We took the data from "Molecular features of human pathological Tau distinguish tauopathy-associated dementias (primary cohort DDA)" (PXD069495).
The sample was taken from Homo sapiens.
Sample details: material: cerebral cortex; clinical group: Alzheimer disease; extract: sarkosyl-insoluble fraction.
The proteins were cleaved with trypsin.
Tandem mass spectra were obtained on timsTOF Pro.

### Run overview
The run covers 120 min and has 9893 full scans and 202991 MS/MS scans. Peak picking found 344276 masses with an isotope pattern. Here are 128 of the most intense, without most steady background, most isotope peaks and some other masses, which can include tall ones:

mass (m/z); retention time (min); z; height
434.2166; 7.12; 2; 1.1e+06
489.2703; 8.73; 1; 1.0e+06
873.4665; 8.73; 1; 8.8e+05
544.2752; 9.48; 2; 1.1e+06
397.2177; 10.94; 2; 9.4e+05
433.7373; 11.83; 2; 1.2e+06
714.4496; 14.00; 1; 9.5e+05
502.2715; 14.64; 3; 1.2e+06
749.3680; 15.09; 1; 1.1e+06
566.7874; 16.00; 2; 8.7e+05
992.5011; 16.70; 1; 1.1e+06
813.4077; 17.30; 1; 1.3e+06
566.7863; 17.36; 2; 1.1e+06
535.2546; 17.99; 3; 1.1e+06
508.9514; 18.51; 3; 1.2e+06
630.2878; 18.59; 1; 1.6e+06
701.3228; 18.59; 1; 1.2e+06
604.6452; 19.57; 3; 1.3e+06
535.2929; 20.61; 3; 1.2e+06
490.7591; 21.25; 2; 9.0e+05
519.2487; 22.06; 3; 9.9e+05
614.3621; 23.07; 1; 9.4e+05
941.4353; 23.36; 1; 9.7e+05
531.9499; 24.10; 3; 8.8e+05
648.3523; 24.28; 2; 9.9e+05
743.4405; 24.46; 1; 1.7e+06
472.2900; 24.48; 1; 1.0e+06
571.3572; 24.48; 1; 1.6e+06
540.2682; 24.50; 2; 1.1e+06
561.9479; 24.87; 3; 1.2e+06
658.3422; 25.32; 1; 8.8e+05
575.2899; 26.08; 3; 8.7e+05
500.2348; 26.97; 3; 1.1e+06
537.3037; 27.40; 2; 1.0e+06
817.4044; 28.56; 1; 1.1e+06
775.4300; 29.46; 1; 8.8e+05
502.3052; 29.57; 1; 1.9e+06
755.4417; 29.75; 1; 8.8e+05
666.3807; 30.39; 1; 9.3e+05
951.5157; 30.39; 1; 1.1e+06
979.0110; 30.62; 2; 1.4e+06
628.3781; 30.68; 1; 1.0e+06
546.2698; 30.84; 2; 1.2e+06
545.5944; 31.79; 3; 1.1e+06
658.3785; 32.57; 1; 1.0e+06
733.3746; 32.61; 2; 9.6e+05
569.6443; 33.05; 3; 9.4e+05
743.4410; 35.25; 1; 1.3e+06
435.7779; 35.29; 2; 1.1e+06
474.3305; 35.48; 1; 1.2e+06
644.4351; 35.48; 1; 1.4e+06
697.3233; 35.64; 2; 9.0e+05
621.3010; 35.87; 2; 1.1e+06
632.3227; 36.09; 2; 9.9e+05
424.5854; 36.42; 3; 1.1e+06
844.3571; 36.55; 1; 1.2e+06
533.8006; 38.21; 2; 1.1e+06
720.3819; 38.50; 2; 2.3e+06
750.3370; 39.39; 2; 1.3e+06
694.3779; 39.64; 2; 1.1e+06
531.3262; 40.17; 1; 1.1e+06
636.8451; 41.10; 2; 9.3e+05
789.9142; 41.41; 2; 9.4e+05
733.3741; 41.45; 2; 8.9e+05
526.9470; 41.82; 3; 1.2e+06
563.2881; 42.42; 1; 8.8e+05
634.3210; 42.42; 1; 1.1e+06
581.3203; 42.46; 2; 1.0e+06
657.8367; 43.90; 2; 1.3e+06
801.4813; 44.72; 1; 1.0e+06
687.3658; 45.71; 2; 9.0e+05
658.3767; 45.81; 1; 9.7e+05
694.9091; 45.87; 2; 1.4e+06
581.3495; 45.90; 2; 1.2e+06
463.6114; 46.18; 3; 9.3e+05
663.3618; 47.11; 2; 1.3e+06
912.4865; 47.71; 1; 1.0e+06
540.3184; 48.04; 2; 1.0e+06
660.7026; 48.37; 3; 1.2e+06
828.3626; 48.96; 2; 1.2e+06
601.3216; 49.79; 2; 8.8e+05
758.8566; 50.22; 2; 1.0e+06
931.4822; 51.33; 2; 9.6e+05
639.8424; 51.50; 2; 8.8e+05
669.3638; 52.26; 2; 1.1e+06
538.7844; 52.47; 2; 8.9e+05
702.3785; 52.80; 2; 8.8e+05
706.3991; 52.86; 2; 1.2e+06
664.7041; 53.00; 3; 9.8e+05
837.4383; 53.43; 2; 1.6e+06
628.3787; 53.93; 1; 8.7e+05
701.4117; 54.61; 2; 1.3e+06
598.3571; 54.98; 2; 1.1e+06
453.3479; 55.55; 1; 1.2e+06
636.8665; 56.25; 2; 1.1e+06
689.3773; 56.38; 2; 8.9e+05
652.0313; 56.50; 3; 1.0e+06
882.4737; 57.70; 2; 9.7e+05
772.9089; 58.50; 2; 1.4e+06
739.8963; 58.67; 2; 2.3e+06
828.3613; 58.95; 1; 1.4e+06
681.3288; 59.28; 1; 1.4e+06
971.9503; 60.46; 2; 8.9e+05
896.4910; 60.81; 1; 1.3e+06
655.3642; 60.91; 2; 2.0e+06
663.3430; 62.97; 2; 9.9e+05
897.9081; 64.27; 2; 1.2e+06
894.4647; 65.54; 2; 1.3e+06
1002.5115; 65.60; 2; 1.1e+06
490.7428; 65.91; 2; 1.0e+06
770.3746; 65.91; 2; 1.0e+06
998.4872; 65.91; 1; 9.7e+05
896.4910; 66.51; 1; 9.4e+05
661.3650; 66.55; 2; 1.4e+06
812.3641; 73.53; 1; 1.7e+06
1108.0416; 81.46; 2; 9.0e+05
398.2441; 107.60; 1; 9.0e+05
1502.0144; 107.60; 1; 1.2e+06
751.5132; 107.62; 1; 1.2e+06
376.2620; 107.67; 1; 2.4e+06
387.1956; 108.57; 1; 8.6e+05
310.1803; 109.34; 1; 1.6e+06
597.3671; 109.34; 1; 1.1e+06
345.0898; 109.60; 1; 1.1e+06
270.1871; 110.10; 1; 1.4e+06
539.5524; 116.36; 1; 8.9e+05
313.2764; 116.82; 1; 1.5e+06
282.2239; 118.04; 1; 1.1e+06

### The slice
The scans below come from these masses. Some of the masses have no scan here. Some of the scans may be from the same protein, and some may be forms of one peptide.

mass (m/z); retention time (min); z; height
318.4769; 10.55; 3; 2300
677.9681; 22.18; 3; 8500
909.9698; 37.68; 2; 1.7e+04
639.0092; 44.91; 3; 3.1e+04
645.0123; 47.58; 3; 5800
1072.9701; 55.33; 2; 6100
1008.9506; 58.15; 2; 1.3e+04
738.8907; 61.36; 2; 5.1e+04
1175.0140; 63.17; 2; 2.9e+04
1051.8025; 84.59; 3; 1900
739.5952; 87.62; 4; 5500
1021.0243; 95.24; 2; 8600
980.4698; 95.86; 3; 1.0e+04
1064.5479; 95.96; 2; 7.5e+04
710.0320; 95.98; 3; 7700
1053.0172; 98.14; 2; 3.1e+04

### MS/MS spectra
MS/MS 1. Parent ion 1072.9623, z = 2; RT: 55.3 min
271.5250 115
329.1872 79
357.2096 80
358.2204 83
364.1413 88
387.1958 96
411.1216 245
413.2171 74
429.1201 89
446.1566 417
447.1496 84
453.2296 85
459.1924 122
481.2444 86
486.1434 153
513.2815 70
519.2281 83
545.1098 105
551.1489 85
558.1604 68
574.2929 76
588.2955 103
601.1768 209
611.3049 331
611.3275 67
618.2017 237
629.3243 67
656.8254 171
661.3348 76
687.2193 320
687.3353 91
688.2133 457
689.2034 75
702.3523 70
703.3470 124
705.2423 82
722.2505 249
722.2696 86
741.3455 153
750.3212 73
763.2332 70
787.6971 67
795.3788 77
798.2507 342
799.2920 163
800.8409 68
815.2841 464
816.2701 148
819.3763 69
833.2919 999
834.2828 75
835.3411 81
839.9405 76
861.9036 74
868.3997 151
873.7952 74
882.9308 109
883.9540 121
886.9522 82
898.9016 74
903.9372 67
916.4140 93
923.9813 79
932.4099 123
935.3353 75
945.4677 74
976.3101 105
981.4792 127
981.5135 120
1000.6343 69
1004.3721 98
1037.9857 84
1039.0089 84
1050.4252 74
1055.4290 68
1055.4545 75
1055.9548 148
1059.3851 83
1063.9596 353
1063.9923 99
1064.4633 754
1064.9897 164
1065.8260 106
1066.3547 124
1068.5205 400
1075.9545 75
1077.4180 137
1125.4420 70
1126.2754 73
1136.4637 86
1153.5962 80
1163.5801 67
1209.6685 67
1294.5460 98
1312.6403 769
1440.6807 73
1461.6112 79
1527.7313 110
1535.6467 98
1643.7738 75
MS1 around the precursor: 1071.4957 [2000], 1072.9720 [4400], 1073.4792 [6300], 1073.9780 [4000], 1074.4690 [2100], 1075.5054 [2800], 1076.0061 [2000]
Interpreted peaks:
329.1872 → y3-H2O
429.1201 → b4-NH3
446.1566 → b4
486.1434 → b5-NH3
601.1768 → b6-NH3
611.3049 → y5
618.2017 → b6
656.8254 → y11²⁺
687.2193 → b7-H2O
688.2133 → b7-NH3
705.2423 → b7
815.2841 → b8-H2O
816.2701 → b8-NH3
833.2919 → b8
868.3997 → y7
898.9016 → y16-H2O²⁺
981.4792 → y8
1063.9596 → precursor-H2O²⁺
1064.4633 → precursor-NH3²⁺
1068.5205 → y9
1077.4180 → b10
1312.6403 → y11
1440.6807 → y12
1527.7313 → y13
Assignment: QDSDGDSQPFSLQETYEAK
Match confidence: probable
Also possible: -
Source protein: Septin-8 (SEPTIN8, Q92599)

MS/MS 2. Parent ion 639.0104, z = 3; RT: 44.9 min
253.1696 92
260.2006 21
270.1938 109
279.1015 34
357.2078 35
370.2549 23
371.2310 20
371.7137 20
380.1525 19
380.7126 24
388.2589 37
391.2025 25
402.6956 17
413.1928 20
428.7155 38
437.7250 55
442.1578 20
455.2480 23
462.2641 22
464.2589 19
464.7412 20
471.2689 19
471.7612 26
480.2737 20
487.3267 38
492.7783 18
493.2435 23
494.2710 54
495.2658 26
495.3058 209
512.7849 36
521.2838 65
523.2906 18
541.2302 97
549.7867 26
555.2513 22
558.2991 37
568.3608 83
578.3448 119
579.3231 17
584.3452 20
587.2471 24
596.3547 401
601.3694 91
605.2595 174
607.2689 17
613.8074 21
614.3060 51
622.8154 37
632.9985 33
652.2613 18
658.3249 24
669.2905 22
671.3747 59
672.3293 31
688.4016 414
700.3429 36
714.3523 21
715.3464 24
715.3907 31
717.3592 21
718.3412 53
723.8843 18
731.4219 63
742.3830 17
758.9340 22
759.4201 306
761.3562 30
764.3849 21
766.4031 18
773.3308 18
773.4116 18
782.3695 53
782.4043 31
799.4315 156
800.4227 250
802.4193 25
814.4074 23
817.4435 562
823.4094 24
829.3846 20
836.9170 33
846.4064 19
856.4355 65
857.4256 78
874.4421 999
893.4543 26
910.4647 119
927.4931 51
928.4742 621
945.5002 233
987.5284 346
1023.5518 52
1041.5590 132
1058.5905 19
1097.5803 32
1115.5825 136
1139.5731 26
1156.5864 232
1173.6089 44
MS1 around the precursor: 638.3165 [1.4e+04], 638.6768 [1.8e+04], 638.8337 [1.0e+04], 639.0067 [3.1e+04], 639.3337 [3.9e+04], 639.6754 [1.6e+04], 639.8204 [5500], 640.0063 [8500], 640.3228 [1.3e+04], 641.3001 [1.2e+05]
Interpreted peaks:
253.1696 → b2-NH3
260.2006 → y2
270.1938 → b2
371.2310 → y3-NH3
388.2589 → y3
428.7155 → b7-H2O²⁺
437.7250 → b7²⁺
442.1578 → internal-Q[Ammonia-loss]ESN
464.7412 → y8²⁺
487.3267 → y4
494.2710 → b8²⁺
495.3058 → b4
521.2838 → y9²⁺
549.7867 → b9²⁺
568.3608 → a5
578.3448 → b5-H2O
579.3231 → b5-NH3
584.3452 → y5-NH3
596.3547 → b5
601.3694 → y5
605.2595 → internal-PQTYD
614.3060 → b10²⁺
632.9985 → precursor-H2O³⁺
671.3747 → y6-NH3
688.4016 → y6
718.3412 → internal-PQTYDL
731.4219 → a6
742.3830 → b6-NH3
759.4201 → b6
764.3849 → b13²⁺
799.4315 → y7-H2O
800.4227 → y7-NH3
814.4074 → y14-H2O²⁺
817.4435 → y7
823.4094 → y14²⁺
856.4355 → b7-H2O
857.4256 → b7-NH3
874.4421 → b7
910.4647 → y8-H2O
928.4742 → y8
987.5284 → b8
1023.5518 → y9-H2O
1041.5590 → y9
1139.5731 → y10-NH3
1156.5864 → y10
Assignment: LRPQTYDLQ[Ammonia-loss]ESNVQLK
Match confidence: likely
Also possible: -
Source protein: Septin-8 (SEPTIN8, Q92599), if the peptide is right

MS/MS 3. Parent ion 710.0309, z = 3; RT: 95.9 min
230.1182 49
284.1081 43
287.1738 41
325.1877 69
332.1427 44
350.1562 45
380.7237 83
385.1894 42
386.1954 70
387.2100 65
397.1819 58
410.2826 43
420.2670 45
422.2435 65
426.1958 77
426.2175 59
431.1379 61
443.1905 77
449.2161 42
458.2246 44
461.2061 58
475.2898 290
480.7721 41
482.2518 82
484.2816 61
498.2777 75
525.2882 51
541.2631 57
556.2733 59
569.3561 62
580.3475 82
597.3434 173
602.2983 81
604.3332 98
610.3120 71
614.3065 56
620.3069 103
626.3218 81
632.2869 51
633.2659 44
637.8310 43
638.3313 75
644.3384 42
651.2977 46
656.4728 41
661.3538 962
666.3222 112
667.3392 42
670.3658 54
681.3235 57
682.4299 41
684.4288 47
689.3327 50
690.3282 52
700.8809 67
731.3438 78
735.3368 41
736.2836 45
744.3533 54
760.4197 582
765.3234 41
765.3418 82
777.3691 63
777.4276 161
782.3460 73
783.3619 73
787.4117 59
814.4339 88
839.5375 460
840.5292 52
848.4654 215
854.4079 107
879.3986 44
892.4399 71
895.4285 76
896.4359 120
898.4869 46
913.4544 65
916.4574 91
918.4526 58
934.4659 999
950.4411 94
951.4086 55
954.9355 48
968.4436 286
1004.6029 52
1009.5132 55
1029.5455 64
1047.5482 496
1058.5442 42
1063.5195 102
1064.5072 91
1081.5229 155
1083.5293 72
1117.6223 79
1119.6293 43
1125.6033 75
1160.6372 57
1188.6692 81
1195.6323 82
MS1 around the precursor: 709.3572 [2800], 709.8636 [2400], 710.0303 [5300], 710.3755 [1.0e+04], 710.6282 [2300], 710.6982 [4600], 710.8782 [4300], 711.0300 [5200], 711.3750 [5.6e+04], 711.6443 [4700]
Interpreted peaks:
475.2898 → y5
602.2983 → b6-H2O
604.3332 → y6
620.3069 → b6
637.8310 → y12²⁺
661.3538 → y7
689.3327 → b7-H2O
760.4197 → y8
854.4079 → b8
916.4574 → y9-H2O
934.4659 → y9
950.4411 → b9-H2O
951.4086 → b9-NH3
968.4436 → b9
1029.5455 → y10-H2O
1047.5482 → y10
1063.5195 → b10-H2O
1064.5072 → b10-NH3
1081.5229 → b10
1160.6372 → y11
Assignment: SVTQGFSFNILC[Propionamide]VGETGIGK
Match confidence: probable
Also possible: -
Source protein: Septin-8 (SEPTIN8, Q92599)

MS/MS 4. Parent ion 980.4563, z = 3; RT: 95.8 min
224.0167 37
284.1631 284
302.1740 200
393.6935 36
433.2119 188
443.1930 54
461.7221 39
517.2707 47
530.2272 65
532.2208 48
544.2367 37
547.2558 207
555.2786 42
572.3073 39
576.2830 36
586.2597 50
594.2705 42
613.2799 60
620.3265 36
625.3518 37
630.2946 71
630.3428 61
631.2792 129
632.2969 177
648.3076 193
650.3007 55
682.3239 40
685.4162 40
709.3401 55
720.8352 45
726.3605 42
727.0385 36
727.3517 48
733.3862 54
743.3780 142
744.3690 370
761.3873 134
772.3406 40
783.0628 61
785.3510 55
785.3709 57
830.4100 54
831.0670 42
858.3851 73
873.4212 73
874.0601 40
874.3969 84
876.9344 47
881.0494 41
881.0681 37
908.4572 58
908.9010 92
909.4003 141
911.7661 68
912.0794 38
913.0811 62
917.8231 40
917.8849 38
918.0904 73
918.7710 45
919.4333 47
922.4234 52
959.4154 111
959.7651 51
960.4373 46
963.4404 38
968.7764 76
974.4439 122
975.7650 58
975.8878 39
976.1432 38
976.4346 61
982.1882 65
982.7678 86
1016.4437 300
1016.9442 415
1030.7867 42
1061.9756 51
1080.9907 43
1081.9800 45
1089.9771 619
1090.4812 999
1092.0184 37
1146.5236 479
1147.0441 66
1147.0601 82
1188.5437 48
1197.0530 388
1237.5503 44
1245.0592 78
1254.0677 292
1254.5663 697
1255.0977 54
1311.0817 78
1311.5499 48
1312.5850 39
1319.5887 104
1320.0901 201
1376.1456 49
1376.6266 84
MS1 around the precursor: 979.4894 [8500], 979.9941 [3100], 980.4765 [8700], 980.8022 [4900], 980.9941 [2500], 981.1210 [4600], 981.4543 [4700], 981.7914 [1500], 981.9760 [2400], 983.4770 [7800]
Interpreted peaks:
284.1631 → b3-H2O
302.1740 → b3
433.2119 → b4
461.7221 → y7²⁺
530.2272 → b5-NH3
547.2558 → b5
630.2946 → b6-H2O
631.2792 → b6-NH3
648.3076 → b6
743.3780 → b7-H2O
744.3690 → b7-NH3
761.3873 → b7
785.3709 → y6
858.3851 → y14²⁺
908.4572 → b8
908.9010 → y15²⁺
909.4003 → y15²⁺ isotope
922.4234 → y7
959.4154 → y16²⁺
974.4439 → precursor-H2O³⁺
1016.4437 → y17²⁺
1016.9442 → y17²⁺ isotope
1080.9907 → y18-H2O²⁺
1089.9771 → y18²⁺
1090.4812 → y18²⁺ isotope
1146.5236 → b20²⁺
1188.5437 → y20-NH3²⁺
1197.0530 → y20²⁺
1237.5503 → b22-H2O²⁺
1245.0592 → y21-H2O²⁺
1254.0677 → y21²⁺
1254.5663 → y21²⁺ isotope
1311.0817 → y22-NH3²⁺
1319.5887 → y22²⁺
1320.0901 → y22²⁺ isotope
1376.1456 → y23²⁺
Assignment: STLMNTLFNTTFETEEASHHEAC[Propionamide]VR
Match confidence: confident
Also possible: -
Source protein: Septin-8 (SEPTIN8, Q92599)

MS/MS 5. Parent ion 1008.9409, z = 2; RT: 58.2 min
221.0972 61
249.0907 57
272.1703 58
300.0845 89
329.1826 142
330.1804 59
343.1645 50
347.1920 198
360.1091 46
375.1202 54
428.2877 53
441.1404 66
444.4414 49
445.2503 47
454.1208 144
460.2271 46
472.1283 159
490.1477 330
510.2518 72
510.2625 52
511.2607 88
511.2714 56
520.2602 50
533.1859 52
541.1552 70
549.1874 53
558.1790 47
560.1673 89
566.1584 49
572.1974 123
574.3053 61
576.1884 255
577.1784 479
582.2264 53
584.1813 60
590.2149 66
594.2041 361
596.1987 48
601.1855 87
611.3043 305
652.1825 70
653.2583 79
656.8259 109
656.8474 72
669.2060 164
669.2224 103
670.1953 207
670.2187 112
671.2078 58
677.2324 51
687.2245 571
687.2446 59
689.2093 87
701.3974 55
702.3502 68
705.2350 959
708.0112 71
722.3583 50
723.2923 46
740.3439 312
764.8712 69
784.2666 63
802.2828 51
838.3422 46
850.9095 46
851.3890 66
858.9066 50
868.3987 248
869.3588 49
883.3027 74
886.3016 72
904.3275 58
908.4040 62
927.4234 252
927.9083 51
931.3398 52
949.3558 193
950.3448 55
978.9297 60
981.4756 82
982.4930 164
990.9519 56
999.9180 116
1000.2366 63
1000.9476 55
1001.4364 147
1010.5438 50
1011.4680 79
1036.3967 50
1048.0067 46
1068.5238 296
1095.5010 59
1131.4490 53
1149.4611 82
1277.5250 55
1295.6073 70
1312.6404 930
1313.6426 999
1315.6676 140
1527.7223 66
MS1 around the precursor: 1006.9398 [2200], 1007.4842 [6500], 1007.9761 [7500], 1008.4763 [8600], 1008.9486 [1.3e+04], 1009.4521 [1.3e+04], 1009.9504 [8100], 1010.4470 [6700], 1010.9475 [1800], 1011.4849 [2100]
Against scan 1, the neutral mass is about 128.04 Da lighter. The peaks in common include that scan's y5, y7, y8, y9, y11, y11²⁺ and y13. Shifted by that mass: scan 1's b6 to 490.1477 (b5 here), b8 to 705.2350 (b7 here), b10 to 949.3558 (b9 here).
Interpreted peaks:
300.0845 → b3-H2O
329.1826 → y3-H2O
347.1920 → y3
375.1202 → b4
472.1283 → b5-H2O
490.1477 → b5
510.2518 → y4
577.1784 → b6
611.3043 → y5
656.8259 → y11²⁺
677.2324 → a7
687.2245 → b7-H2O
705.2350 → b7
740.3439 → y6
784.2666 → b8-H2O
802.2828 → b8
851.3890 → y7-NH3
868.3987 → y7
931.3398 → b9-H2O
949.3558 → b9
981.4756 → y8
999.9180 → precursor-H2O²⁺
1036.3967 → b10
1068.5238 → y9
1131.4490 → b11-H2O
1149.4611 → b11
1277.5250 → b12
1295.6073 → y11-NH3
1312.6404 → y11
1313.6426 → y11 isotope
1527.7223 → y13
Assignment: DSDGDSQPFSLQETYEAK
Match confidence: confident
Also possible: -
Source protein: Septin-8 (SEPTIN8, Q92599)

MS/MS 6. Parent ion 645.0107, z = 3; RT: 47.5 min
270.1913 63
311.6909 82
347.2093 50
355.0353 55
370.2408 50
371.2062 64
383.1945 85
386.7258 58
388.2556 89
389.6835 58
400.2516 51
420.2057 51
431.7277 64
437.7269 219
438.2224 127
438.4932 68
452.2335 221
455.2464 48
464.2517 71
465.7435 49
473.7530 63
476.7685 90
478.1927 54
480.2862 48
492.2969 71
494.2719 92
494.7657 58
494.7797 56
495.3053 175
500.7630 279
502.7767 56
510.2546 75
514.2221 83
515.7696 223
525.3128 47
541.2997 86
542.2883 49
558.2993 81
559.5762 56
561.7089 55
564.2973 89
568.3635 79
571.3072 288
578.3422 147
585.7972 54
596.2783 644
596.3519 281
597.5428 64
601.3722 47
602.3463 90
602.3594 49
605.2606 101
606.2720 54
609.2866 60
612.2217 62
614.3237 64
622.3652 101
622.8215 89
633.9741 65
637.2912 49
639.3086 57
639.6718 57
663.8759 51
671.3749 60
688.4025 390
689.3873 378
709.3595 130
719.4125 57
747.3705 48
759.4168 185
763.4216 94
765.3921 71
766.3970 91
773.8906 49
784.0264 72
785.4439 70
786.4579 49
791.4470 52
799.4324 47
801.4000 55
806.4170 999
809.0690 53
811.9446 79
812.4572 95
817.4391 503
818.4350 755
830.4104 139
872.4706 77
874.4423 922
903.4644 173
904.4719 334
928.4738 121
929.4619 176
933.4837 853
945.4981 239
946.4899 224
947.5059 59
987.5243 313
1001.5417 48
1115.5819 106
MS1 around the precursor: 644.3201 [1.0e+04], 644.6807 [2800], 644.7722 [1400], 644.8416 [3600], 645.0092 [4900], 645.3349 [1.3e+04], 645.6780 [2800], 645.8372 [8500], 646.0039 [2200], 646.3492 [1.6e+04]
Interpreted peaks:
270.1913 → b2
371.2062 → b6-H2O²⁺
388.2556 → y3
437.7269 → b7²⁺
473.7530 → y8²⁺
494.2719 → b8²⁺
495.3053 → b4
558.2993 → b9²⁺
578.3422 → b5-H2O
596.3519 → b5
602.3463 → y5
605.2606 → internal-PQTYD
622.8215 → b10²⁺
671.3749 → y6-H2O
689.3873 → y6
759.4168 → b6
801.4000 → y7-NH3
818.4350 → y7
874.4423 → b7
928.4738 → y8-H2O
929.4619 → y8-NH3
946.4899 → y8
987.5243 → b8
1115.5819 → b9
Assignment: LRPQTYDLQESN[Deamidated]VQLK
Match confidence: likely
Also possible: LRPQTYDLQESNVQLK isolated at M+1 (unlikely)
Source protein: Septin-8 (SEPTIN8, Q92599)

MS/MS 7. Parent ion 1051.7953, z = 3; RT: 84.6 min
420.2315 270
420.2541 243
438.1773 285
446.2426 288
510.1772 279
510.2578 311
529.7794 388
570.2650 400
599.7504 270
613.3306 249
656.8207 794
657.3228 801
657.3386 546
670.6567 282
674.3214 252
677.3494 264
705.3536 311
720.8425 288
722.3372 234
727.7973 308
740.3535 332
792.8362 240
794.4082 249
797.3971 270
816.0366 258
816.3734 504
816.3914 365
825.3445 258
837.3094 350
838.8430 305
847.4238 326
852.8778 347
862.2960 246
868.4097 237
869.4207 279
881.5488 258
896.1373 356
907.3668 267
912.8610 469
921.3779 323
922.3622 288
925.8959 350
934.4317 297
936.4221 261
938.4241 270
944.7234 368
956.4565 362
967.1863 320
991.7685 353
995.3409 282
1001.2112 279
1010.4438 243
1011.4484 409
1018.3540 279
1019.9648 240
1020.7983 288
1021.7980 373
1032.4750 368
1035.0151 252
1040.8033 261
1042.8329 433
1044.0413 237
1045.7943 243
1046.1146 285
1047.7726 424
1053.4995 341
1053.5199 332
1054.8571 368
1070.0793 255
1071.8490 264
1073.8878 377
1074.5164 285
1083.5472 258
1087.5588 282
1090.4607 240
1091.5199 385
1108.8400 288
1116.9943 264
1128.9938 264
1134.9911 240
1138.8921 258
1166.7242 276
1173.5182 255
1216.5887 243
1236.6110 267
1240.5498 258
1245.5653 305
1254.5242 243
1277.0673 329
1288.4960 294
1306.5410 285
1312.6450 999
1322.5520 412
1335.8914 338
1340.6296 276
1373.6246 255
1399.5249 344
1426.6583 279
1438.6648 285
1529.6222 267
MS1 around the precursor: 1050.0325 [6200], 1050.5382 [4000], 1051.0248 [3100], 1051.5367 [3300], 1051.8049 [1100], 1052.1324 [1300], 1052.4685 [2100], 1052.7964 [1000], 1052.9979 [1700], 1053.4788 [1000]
Compared with scan 1, the neutral mass is about 1008.45 Da heavier. Shared peaks include that scan's y7, y11 and y11²⁺.
Interpreted peaks:
510.2578 → y4
656.8207 → y11²⁺
657.3228 → y11²⁺ isotope
674.3214 → b5
720.8425 → y12²⁺
722.3372 → y6-H2O
727.7973 → b12²⁺
740.3535 → y6
868.4097 → y7
912.8610 → b16-NH3²⁺
921.3779 → b16²⁺
1045.7943 → precursor-H2O³⁺
1046.1146 → precursor-NH3³⁺
1134.9911 → b20-NH3²⁺
1240.5498 → y22²⁺
1312.6450 → y11
1322.5520 → b23²⁺
Assignment: C[Propionamide]KLEEMGFQDSDGDSQPFSLQETYEAK
Match confidence: probable
Also possible: -
Source protein: Septin-8 (SEPTIN8, Q92599)

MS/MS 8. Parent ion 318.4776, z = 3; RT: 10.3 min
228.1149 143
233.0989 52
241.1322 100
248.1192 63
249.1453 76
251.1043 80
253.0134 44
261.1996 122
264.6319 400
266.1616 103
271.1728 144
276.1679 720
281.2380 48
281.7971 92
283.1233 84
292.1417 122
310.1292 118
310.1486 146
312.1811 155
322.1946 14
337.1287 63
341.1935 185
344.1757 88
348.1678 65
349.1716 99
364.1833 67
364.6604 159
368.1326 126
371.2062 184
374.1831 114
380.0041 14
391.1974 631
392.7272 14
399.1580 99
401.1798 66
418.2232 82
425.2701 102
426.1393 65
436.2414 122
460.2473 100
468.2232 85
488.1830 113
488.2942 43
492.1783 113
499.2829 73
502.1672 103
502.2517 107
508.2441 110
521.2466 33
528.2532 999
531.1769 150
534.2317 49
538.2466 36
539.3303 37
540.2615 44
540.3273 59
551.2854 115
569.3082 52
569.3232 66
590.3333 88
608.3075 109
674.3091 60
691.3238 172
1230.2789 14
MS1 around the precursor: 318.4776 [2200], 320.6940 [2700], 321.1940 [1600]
Interpreted peaks:
264.6319 → y4²⁺
276.1679 → y2
391.1974 → y3
528.2532 → y4
691.3238 → y5
Assignment: FDYHDTR
Match confidence: probable
Also possible: -
Source protein: Septin-8 (SEPTIN8, Q92599)

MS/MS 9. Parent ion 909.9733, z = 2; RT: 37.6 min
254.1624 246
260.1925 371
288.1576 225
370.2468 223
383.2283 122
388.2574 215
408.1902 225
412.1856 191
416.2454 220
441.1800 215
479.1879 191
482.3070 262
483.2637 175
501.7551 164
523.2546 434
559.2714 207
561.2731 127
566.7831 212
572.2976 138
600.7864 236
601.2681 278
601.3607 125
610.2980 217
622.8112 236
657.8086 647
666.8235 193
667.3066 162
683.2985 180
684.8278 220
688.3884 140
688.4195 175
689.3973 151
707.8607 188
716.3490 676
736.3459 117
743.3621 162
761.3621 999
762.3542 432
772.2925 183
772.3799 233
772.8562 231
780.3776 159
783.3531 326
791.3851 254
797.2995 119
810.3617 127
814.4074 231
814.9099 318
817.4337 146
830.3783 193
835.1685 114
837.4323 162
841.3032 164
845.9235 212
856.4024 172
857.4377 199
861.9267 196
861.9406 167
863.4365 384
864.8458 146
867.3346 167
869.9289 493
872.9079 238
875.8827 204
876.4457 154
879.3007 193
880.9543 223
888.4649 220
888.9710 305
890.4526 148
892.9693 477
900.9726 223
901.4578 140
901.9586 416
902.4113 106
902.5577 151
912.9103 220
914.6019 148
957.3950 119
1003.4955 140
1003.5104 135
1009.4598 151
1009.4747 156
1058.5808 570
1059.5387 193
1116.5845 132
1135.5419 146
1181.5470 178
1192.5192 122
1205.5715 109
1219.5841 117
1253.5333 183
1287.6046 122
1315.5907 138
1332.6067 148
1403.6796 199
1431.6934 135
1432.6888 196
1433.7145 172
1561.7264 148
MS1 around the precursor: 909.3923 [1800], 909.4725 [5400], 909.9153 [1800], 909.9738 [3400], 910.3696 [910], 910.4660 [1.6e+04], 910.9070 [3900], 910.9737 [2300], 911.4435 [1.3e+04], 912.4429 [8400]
Interpreted peaks:
254.1624 → b2
260.1925 → y2
370.2468 → y3-H2O
388.2574 → y3
483.2637 → b4
501.7551 → b8²⁺
600.7864 → b10-H2O²⁺
601.2681 → b10-NH3²⁺
601.3607 → y5
657.8086 → b11-H2O²⁺
666.8235 → b11²⁺
688.3884 → y6
716.3490 → b12²⁺
761.3621 → b6
780.3776 → b13²⁺
817.4337 → y7
900.9726 → precursor-H2O²⁺
901.4578 → precursor-NH3²⁺
1058.5808 → y9
1315.5907 → b11-NH3
1332.6067 → b11
1431.6934 → b12
1432.6888 → b12 isotope
Assignment: RPQTYDLQESNVQLK
Match confidence: confident
Also possible: -
Source protein: Septin-8 (SEPTIN8, Q92599)

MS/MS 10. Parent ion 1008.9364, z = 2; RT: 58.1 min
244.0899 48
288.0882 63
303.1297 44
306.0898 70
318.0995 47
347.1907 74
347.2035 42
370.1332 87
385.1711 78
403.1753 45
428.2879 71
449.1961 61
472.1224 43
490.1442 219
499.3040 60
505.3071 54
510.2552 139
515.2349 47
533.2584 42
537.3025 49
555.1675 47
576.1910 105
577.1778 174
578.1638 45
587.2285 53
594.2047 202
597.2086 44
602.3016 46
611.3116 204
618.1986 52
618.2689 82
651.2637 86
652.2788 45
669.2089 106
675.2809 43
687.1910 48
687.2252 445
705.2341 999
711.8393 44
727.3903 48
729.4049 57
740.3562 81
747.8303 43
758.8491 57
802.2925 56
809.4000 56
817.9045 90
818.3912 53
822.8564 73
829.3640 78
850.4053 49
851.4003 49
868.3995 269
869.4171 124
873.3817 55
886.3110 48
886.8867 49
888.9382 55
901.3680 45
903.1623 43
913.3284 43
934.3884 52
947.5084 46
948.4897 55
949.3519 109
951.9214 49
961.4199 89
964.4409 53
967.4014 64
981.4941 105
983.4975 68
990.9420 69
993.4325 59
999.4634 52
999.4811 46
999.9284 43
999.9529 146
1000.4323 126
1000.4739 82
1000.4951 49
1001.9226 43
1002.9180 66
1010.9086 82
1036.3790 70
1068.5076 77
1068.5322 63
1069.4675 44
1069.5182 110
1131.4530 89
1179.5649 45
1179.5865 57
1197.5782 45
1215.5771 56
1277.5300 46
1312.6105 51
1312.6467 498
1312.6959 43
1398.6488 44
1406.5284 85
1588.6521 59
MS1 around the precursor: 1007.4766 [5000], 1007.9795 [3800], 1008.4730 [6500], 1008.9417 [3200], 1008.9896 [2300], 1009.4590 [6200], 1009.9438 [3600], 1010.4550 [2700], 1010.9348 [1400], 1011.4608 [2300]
The same precursor as scan 5 and at about the same time. The peaks in common include that scan's y3, y4, y5, y6, y7, y8, y9 and y11.
Interpreted peaks:
318.0995 → b3
347.1907 → y3
472.1224 → b5-H2O
490.1442 → b5
510.2552 → y4
577.1778 → b6
611.3116 → y5
687.2252 → b7-H2O
705.2341 → b7
711.8393 → y12-H2O²⁺
740.3562 → y6
802.2925 → b8
850.4053 → y15²⁺
868.3995 → y7
949.3519 → b9
981.4941 → y8
999.9284 → precursor-H2O²⁺
1000.4323 → precursor-NH3²⁺
1036.3790 → b10
1068.5322 → y9
1131.4530 → b11-H2O
1197.5782 → y10-H2O
1215.5771 → y10
1277.5300 → b12
1312.6467 → y11
Assignment: DSDGDSQPFSLQETYEAK
Match confidence: confident
Also possible: -
Source protein: Septin-8 (SEPTIN8, Q92599)

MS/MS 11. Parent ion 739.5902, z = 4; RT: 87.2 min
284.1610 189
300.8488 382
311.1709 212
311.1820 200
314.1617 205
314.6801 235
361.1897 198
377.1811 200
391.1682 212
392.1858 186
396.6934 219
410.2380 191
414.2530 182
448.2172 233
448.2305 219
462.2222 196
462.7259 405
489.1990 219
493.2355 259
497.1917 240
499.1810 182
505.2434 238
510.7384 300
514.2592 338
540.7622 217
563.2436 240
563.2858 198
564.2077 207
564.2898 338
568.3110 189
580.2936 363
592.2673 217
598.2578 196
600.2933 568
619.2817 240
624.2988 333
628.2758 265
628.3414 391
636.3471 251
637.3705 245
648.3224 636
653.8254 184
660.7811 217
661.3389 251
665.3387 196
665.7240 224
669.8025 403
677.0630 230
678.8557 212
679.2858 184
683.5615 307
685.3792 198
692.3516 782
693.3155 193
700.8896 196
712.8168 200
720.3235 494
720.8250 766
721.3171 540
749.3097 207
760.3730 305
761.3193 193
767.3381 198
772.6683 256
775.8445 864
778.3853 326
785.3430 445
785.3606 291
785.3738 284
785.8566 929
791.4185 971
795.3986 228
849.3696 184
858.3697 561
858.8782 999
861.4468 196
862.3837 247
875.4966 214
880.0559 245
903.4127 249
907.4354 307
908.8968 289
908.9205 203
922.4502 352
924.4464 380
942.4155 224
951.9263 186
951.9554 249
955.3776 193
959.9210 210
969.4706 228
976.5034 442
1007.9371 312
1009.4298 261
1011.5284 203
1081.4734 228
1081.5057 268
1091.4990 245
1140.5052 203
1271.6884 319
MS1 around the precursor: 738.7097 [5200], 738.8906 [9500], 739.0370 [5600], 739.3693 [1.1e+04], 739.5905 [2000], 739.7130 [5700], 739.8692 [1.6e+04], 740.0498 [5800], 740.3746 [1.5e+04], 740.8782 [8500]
Against scan 4, the neutral mass is about 15.98 Da heavier. Shared peaks include scan 4's y6, y14²⁺ and y15²⁺. Shifted by that mass: scan 4's b5 to 563.2436, b8 to 924.4464.
Interpreted peaks:
284.1610 → b3-H2O
448.2305 → y3
505.2434 → y8²⁺
540.7622 → y9²⁺
563.2436 → b5
648.3224 → y5
660.7811 → y11-H2O²⁺
669.8025 → y11²⁺
720.3235 → y12²⁺
720.8250 → y12²⁺ isotope
775.8445 → y13-H2O²⁺
785.3738 → y6
849.3696 → y14-H2O²⁺
858.3697 → y14²⁺
858.8782 → y14²⁺ isotope
907.4354 → b8-NH3
908.8968 → y15²⁺
924.4464 → b8
1007.9371 → y17-NH3²⁺
1081.4734 → y18-NH3²⁺
Assignment: STLM[Oxidation]NTLFNTTFETEEASHHEAC[Propionamide]VR
Match confidence: probable
Also possible: -
Source protein: Septin-8 (SEPTIN8, Q92599)
Likely interfering peptide: ASAFALQEQPVVNAVIDDTTK (3+), giving b4 377.1811, b5 448.2172, y6 692.3516, y7 791.4185, y9 976.5034, y12 1271.6884

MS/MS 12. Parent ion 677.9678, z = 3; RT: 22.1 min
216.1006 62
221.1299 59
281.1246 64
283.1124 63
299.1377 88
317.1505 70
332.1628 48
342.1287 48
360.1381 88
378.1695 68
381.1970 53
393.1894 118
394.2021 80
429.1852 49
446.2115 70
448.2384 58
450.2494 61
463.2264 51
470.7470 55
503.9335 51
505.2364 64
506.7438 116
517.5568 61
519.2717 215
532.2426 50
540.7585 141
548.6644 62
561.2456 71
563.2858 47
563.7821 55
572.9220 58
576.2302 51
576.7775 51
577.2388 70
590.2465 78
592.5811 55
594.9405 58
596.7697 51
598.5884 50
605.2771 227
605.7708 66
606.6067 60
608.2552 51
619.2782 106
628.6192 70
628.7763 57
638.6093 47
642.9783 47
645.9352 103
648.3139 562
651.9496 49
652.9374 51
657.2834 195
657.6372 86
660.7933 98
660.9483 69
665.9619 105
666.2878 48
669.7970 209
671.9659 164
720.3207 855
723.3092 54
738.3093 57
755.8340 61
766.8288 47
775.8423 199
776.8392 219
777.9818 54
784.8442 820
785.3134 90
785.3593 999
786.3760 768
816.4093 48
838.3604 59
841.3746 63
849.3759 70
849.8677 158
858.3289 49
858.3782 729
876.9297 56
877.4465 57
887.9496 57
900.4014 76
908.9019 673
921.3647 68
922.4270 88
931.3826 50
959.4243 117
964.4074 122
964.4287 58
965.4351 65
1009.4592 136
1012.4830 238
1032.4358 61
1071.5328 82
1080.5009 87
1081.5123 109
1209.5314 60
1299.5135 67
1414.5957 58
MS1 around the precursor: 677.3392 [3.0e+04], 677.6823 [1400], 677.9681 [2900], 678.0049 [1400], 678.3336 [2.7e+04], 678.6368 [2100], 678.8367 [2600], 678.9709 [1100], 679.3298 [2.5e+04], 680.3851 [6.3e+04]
Relative to scan 4, this peptide measures about 907.47 Da lighter. The peaks in common include that scan's y7, y14²⁺, y15²⁺ and y16²⁺.
Interpreted peaks:
216.1006 → b2
299.1377 → b3-H2O
317.1505 → b3
342.1287 → internal-ETE-H2O
360.1381 → internal-ETE
378.1695 → internal-TFE
393.1894 → y6²⁺
448.2384 → y3
505.2364 → y8²⁺
519.2717 → y4
532.2426 → y9-NH3²⁺
540.7585 → y9²⁺
576.2302 → b5-NH3
596.7697 → y10-NH3²⁺
605.2771 → y10²⁺
648.3139 → y5
660.7933 → y11-H2O²⁺
669.7970 → y11²⁺
671.9659 → precursor-H2O³⁺
720.3207 → y12²⁺
775.8423 → y13-H2O²⁺
784.8442 → y13²⁺
849.3759 → y14-H2O²⁺
849.8677 → y14-NH3²⁺
858.3782 → y14²⁺
908.9019 → y15²⁺
922.4270 → y7
959.4243 → y16²⁺
1009.4592 → y8
1080.5009 → y9
1081.5123 → y9 isotope
1209.5314 → y10
Assignment: NTTFETEEASHHEAC[Propionamide]VR
Match confidence: confident
Also possible: -
Source protein: Septin-8 (SEPTIN8, Q92599)

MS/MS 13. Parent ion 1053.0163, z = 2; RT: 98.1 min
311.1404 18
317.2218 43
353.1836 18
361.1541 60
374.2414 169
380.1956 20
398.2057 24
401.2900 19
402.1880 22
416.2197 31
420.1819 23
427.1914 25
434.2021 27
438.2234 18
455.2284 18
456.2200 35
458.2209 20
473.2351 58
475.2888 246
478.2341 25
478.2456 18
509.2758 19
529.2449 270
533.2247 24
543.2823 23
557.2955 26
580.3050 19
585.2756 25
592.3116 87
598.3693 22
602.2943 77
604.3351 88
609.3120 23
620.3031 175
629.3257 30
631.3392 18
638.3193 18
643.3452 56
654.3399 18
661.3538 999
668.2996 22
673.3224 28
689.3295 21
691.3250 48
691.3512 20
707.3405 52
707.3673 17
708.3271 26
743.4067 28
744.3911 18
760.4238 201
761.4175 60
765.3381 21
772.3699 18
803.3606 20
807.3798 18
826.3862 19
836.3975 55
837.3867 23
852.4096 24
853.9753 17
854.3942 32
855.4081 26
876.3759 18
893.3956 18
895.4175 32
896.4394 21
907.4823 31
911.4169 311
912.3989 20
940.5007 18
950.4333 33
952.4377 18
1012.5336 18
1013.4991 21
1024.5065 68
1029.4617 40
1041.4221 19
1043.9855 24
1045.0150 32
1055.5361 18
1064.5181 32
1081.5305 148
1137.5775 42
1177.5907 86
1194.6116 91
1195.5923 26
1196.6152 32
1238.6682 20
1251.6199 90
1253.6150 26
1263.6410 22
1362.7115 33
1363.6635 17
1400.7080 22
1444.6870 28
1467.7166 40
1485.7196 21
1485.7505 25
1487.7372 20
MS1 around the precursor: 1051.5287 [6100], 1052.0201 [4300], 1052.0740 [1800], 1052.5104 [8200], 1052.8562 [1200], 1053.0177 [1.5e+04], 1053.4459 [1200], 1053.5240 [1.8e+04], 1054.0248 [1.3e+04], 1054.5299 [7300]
Compared with scan 3, the neutral mass is about 23.05 Da lighter. The peaks in common include scan 3's b6, b8, b10, y5, y6, y7 and y8. Moved by the same mass: that scan's y9 to 911.4169, y10 to 1024.5065, y11 to 1137.5775.
Interpreted peaks:
317.2218 → y3
374.2414 → y4
398.2057 → b4-H2O
416.2197 → b4
434.2021 → internal-TQGF
455.2284 → b5-H2O
473.2351 → b5
475.2888 → y5
592.3116 → a6
602.2943 → b6-H2O
604.3351 → y6
620.3031 → b6
643.3452 → y7-H2O
661.3538 → y7
689.3295 → b7-H2O
691.3250 → y13-NH3²⁺
707.3405 → b7
743.4067 → y8-NH3
760.4238 → y8
836.3975 → b8-H2O
837.3867 → b8-NH3
854.3942 → b8
893.3956 → y9-H2O
911.4169 → y9
950.4333 → b9-H2O
1024.5065 → y10
1064.5181 → b10-NH3
1081.5305 → b10
1137.5775 → y11
1177.5907 → b11-NH3
1194.6116 → b11
1251.6199 → y12
1444.6870 → b13
1467.7166 → y14-H2O
1485.7196 → y14
Assignment: SVTQGFSFNILC[Trioxidation]VGETGIGK
Match confidence: probable
Also possible: -
Source protein: Septin-8 (SEPTIN8, Q92599)

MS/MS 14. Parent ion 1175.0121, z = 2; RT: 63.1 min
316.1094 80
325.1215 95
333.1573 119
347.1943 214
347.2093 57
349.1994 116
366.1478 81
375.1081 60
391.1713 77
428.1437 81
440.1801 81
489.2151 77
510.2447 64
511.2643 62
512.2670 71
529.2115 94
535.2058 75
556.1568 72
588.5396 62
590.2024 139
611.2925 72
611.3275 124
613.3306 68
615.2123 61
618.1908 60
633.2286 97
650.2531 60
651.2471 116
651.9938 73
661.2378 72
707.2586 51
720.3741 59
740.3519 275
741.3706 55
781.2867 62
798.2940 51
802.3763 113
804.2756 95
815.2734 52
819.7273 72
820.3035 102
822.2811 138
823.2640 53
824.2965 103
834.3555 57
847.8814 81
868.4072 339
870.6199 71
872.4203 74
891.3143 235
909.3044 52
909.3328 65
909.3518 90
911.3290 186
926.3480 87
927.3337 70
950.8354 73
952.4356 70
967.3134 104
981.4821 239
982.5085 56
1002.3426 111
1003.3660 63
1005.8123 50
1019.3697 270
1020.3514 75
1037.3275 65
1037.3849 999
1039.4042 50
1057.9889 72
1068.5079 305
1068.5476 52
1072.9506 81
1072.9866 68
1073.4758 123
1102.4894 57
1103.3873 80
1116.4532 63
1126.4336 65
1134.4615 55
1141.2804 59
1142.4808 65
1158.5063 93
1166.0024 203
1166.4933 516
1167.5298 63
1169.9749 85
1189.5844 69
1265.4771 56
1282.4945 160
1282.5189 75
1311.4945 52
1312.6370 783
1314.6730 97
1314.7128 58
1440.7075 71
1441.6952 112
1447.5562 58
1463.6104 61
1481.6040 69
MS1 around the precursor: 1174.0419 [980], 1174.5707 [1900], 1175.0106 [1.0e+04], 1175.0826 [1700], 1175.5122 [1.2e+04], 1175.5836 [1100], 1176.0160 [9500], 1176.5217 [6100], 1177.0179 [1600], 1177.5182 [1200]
Compared with scan 1, this peptide measures about 204.10 Da heavier. Shared peaks include that scan's y5, y7, y8, y9, y11 and y12. Moved by the same mass: scan 1's b4 to 650.2531 (b6 here), b7 to 909.3328 (b9 here), b8 to 1037.3849 (b10 here).
Interpreted peaks:
333.1573 → b3
347.1943 → y3
535.2058 → b5
611.2925 → y5
650.2531 → b6
707.2586 → b7
740.3519 → y6
804.2756 → b8-H2O
822.2811 → b8
868.4072 → y7
891.3143 → b9-H2O
909.3328 → b9
981.4821 → y8
1019.3697 → b10-H2O
1020.3514 → b10-NH3
1037.3849 → b10
1068.5079 → y9
1072.9506 → y19²⁺
1166.0024 → precursor-H2O²⁺
1166.4933 → precursor-NH3²⁺
1312.6370 → y11
1440.7075 → y12
1463.6104 → b14-H2O
1481.6040 → b14
Assignment: GFQDSDGDSQPFSLQETYEAK
Match confidence: confident
Also possible: -
Source protein: Septin-8 (SEPTIN8, Q92599)

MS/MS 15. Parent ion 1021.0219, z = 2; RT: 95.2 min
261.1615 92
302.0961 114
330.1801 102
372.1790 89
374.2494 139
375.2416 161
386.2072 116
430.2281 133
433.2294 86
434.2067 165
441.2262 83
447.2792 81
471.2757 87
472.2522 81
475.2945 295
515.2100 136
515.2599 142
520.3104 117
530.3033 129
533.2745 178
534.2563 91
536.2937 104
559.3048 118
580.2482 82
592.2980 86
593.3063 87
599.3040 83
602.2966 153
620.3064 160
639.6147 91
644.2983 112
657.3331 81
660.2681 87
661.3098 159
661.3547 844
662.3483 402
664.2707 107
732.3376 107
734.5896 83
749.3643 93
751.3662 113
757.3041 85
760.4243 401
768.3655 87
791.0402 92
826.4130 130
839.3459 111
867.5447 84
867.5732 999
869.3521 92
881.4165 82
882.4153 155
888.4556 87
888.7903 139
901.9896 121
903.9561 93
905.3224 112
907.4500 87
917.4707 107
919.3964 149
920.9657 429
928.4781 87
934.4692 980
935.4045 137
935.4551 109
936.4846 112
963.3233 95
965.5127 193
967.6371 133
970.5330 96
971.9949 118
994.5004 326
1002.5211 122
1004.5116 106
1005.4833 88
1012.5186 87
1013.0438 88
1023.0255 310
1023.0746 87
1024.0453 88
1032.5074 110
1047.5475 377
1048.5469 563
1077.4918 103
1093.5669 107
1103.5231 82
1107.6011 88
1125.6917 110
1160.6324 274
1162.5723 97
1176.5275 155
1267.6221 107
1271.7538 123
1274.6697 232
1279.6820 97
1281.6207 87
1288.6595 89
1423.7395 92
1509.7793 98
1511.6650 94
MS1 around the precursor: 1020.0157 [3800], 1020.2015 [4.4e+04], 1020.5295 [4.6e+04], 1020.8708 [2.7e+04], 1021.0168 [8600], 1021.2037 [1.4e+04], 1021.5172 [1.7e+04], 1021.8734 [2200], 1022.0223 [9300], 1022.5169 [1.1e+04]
Relative to scan 3, the neutral mass is about 87.04 Da lighter. Recurring here: scan 3's y5, y7, y8, y9, y10 and y11. Moved by the same mass: scan 3's b6 to 533.2745 (b5 here), b9 to 881.4165 (b8 here), b10 to 994.5004 (b9 here).
Interpreted peaks:
386.2072 → b4
434.2067 → internal-TQGF
475.2945 → y5
515.2599 → b5-H2O
533.2745 → b5
602.2966 → b6-H2O
620.3064 → b6
661.3547 → y7
749.3643 → b7-H2O
760.4243 → y8
881.4165 → b8
920.9657 → y17²⁺
934.4692 → y9
994.5004 → b9
1012.5186 → precursor-NH3²⁺
1047.5475 → y10
1107.6011 → b10
1160.6324 → y11
1274.6697 → y12
1281.6207 → b11
Assignment: VTQGFSFNILC[Propionamide]VGETGIGK
Match confidence: confident
Also possible: -
Source protein: Septin-8 (SEPTIN8, Q92599)

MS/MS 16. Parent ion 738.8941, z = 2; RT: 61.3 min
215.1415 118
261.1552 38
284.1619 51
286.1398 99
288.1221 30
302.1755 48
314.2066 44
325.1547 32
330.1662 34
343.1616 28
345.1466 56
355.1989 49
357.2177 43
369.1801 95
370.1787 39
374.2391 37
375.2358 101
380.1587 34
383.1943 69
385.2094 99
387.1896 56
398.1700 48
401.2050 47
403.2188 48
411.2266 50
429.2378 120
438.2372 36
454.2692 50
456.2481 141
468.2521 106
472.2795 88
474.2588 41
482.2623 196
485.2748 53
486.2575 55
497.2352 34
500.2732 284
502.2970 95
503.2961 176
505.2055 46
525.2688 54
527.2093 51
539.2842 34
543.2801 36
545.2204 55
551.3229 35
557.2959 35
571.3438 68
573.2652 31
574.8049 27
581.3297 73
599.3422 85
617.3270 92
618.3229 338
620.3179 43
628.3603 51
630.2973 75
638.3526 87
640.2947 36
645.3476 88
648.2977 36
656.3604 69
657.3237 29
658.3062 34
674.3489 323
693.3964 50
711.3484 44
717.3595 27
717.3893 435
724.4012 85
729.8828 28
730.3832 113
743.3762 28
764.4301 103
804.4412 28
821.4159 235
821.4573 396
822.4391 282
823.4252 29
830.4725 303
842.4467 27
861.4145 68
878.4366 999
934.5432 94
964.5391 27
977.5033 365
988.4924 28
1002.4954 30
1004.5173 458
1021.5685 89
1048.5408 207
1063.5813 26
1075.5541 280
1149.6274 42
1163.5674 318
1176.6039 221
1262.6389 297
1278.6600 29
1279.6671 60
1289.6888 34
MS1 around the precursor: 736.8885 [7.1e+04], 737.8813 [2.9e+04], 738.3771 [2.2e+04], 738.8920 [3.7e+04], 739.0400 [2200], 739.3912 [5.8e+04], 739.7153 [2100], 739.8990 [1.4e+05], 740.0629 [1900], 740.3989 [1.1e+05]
Interpreted peaks:
215.1415 → b2
261.1552 → y2
286.1398 → internal-VDA
314.2066 → b3
343.1616 → internal-DAVG
357.2177 → y3-NH3
374.2391 → y3
385.2094 → internal-VDAV
411.2266 → b4-H2O
429.2378 → b4
472.2795 → a5
482.2623 → b5-H2O
485.2748 → y4-NH3
500.2732 → b5
502.2970 → y4
571.3438 → a6
581.3297 → b6-H2O
599.3422 → b6
617.3270 → y5
638.3526 → b7-H2O
656.3604 → b7
657.3237 → y6-NH3
674.3489 → y6
729.8828 → precursor-H2O²⁺
730.3832 → precursor-NH3²⁺
821.4159 → y7
842.4467 → b9-H2O
861.4145 → y8-NH3
878.4366 → y8
977.5033 → y9
1048.5408 → y10
1163.5674 → y11
1262.6389 → y12
Assignment: TIVDAVGFGDQINK
Match confidence: confident
Also possible: -
Source protein: Septin-8 (SEPTIN8, Q92599)

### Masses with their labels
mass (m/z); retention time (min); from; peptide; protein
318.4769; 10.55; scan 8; FDYHDTR; SEPTIN8
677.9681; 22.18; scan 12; NTTFETEEASHHEAC[Propionamide]VR; SEPTIN8
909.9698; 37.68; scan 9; RPQTYDLQESNVQLK; SEPTIN8
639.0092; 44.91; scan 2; LRPQTYDLQ[Ammonia-loss]ESNVQLK (uncertain); SEPTIN8, if the peptide is right
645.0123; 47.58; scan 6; LRPQTYDLQESN[Deamidated]VQLK (uncertain); SEPTIN8
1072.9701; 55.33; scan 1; QDSDGDSQPFSLQETYEAK; SEPTIN8
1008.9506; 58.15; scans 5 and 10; DSDGDSQPFSLQETYEAK; SEPTIN8
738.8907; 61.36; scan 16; TIVDAVGFGDQINK; SEPTIN8
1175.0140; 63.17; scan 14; GFQDSDGDSQPFSLQETYEAK; SEPTIN8
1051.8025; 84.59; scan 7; C[Propionamide]KLEEMGFQDSDGDSQPFSLQETYEAK; SEPTIN8
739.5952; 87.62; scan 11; STLM[Oxidation]NTLFNTTFETEEASHHEAC[Propionamide]VR; SEPTIN8
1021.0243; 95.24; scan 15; VTQGFSFNILC[Propionamide]VGETGIGK; SEPTIN8
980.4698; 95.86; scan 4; STLMNTLFNTTFETEEASHHEAC[Propionamide]VR; SEPTIN8
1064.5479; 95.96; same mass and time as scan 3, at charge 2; SVTQGFSFNILC[Propionamide]VGETGIGK; SEPTIN8
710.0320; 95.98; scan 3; SVTQGFSFNILC[Propionamide]VGETGIGK; SEPTIN8
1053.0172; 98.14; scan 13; SVTQGFSFNILC[Trioxidation]VGETGIGK; SEPTIN8

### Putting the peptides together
- Scans 1, 3, 4, 5, 6, 7, 8, 9, 10, 11, 12, 13, 14, 15 and 16: 12 peptides of Septin-8 (SEPTIN8, Q92599). These scans cover residues 38-98, 100-113, 143-149 and 303-329 of its 483 residues. Scan 2 may belong here too.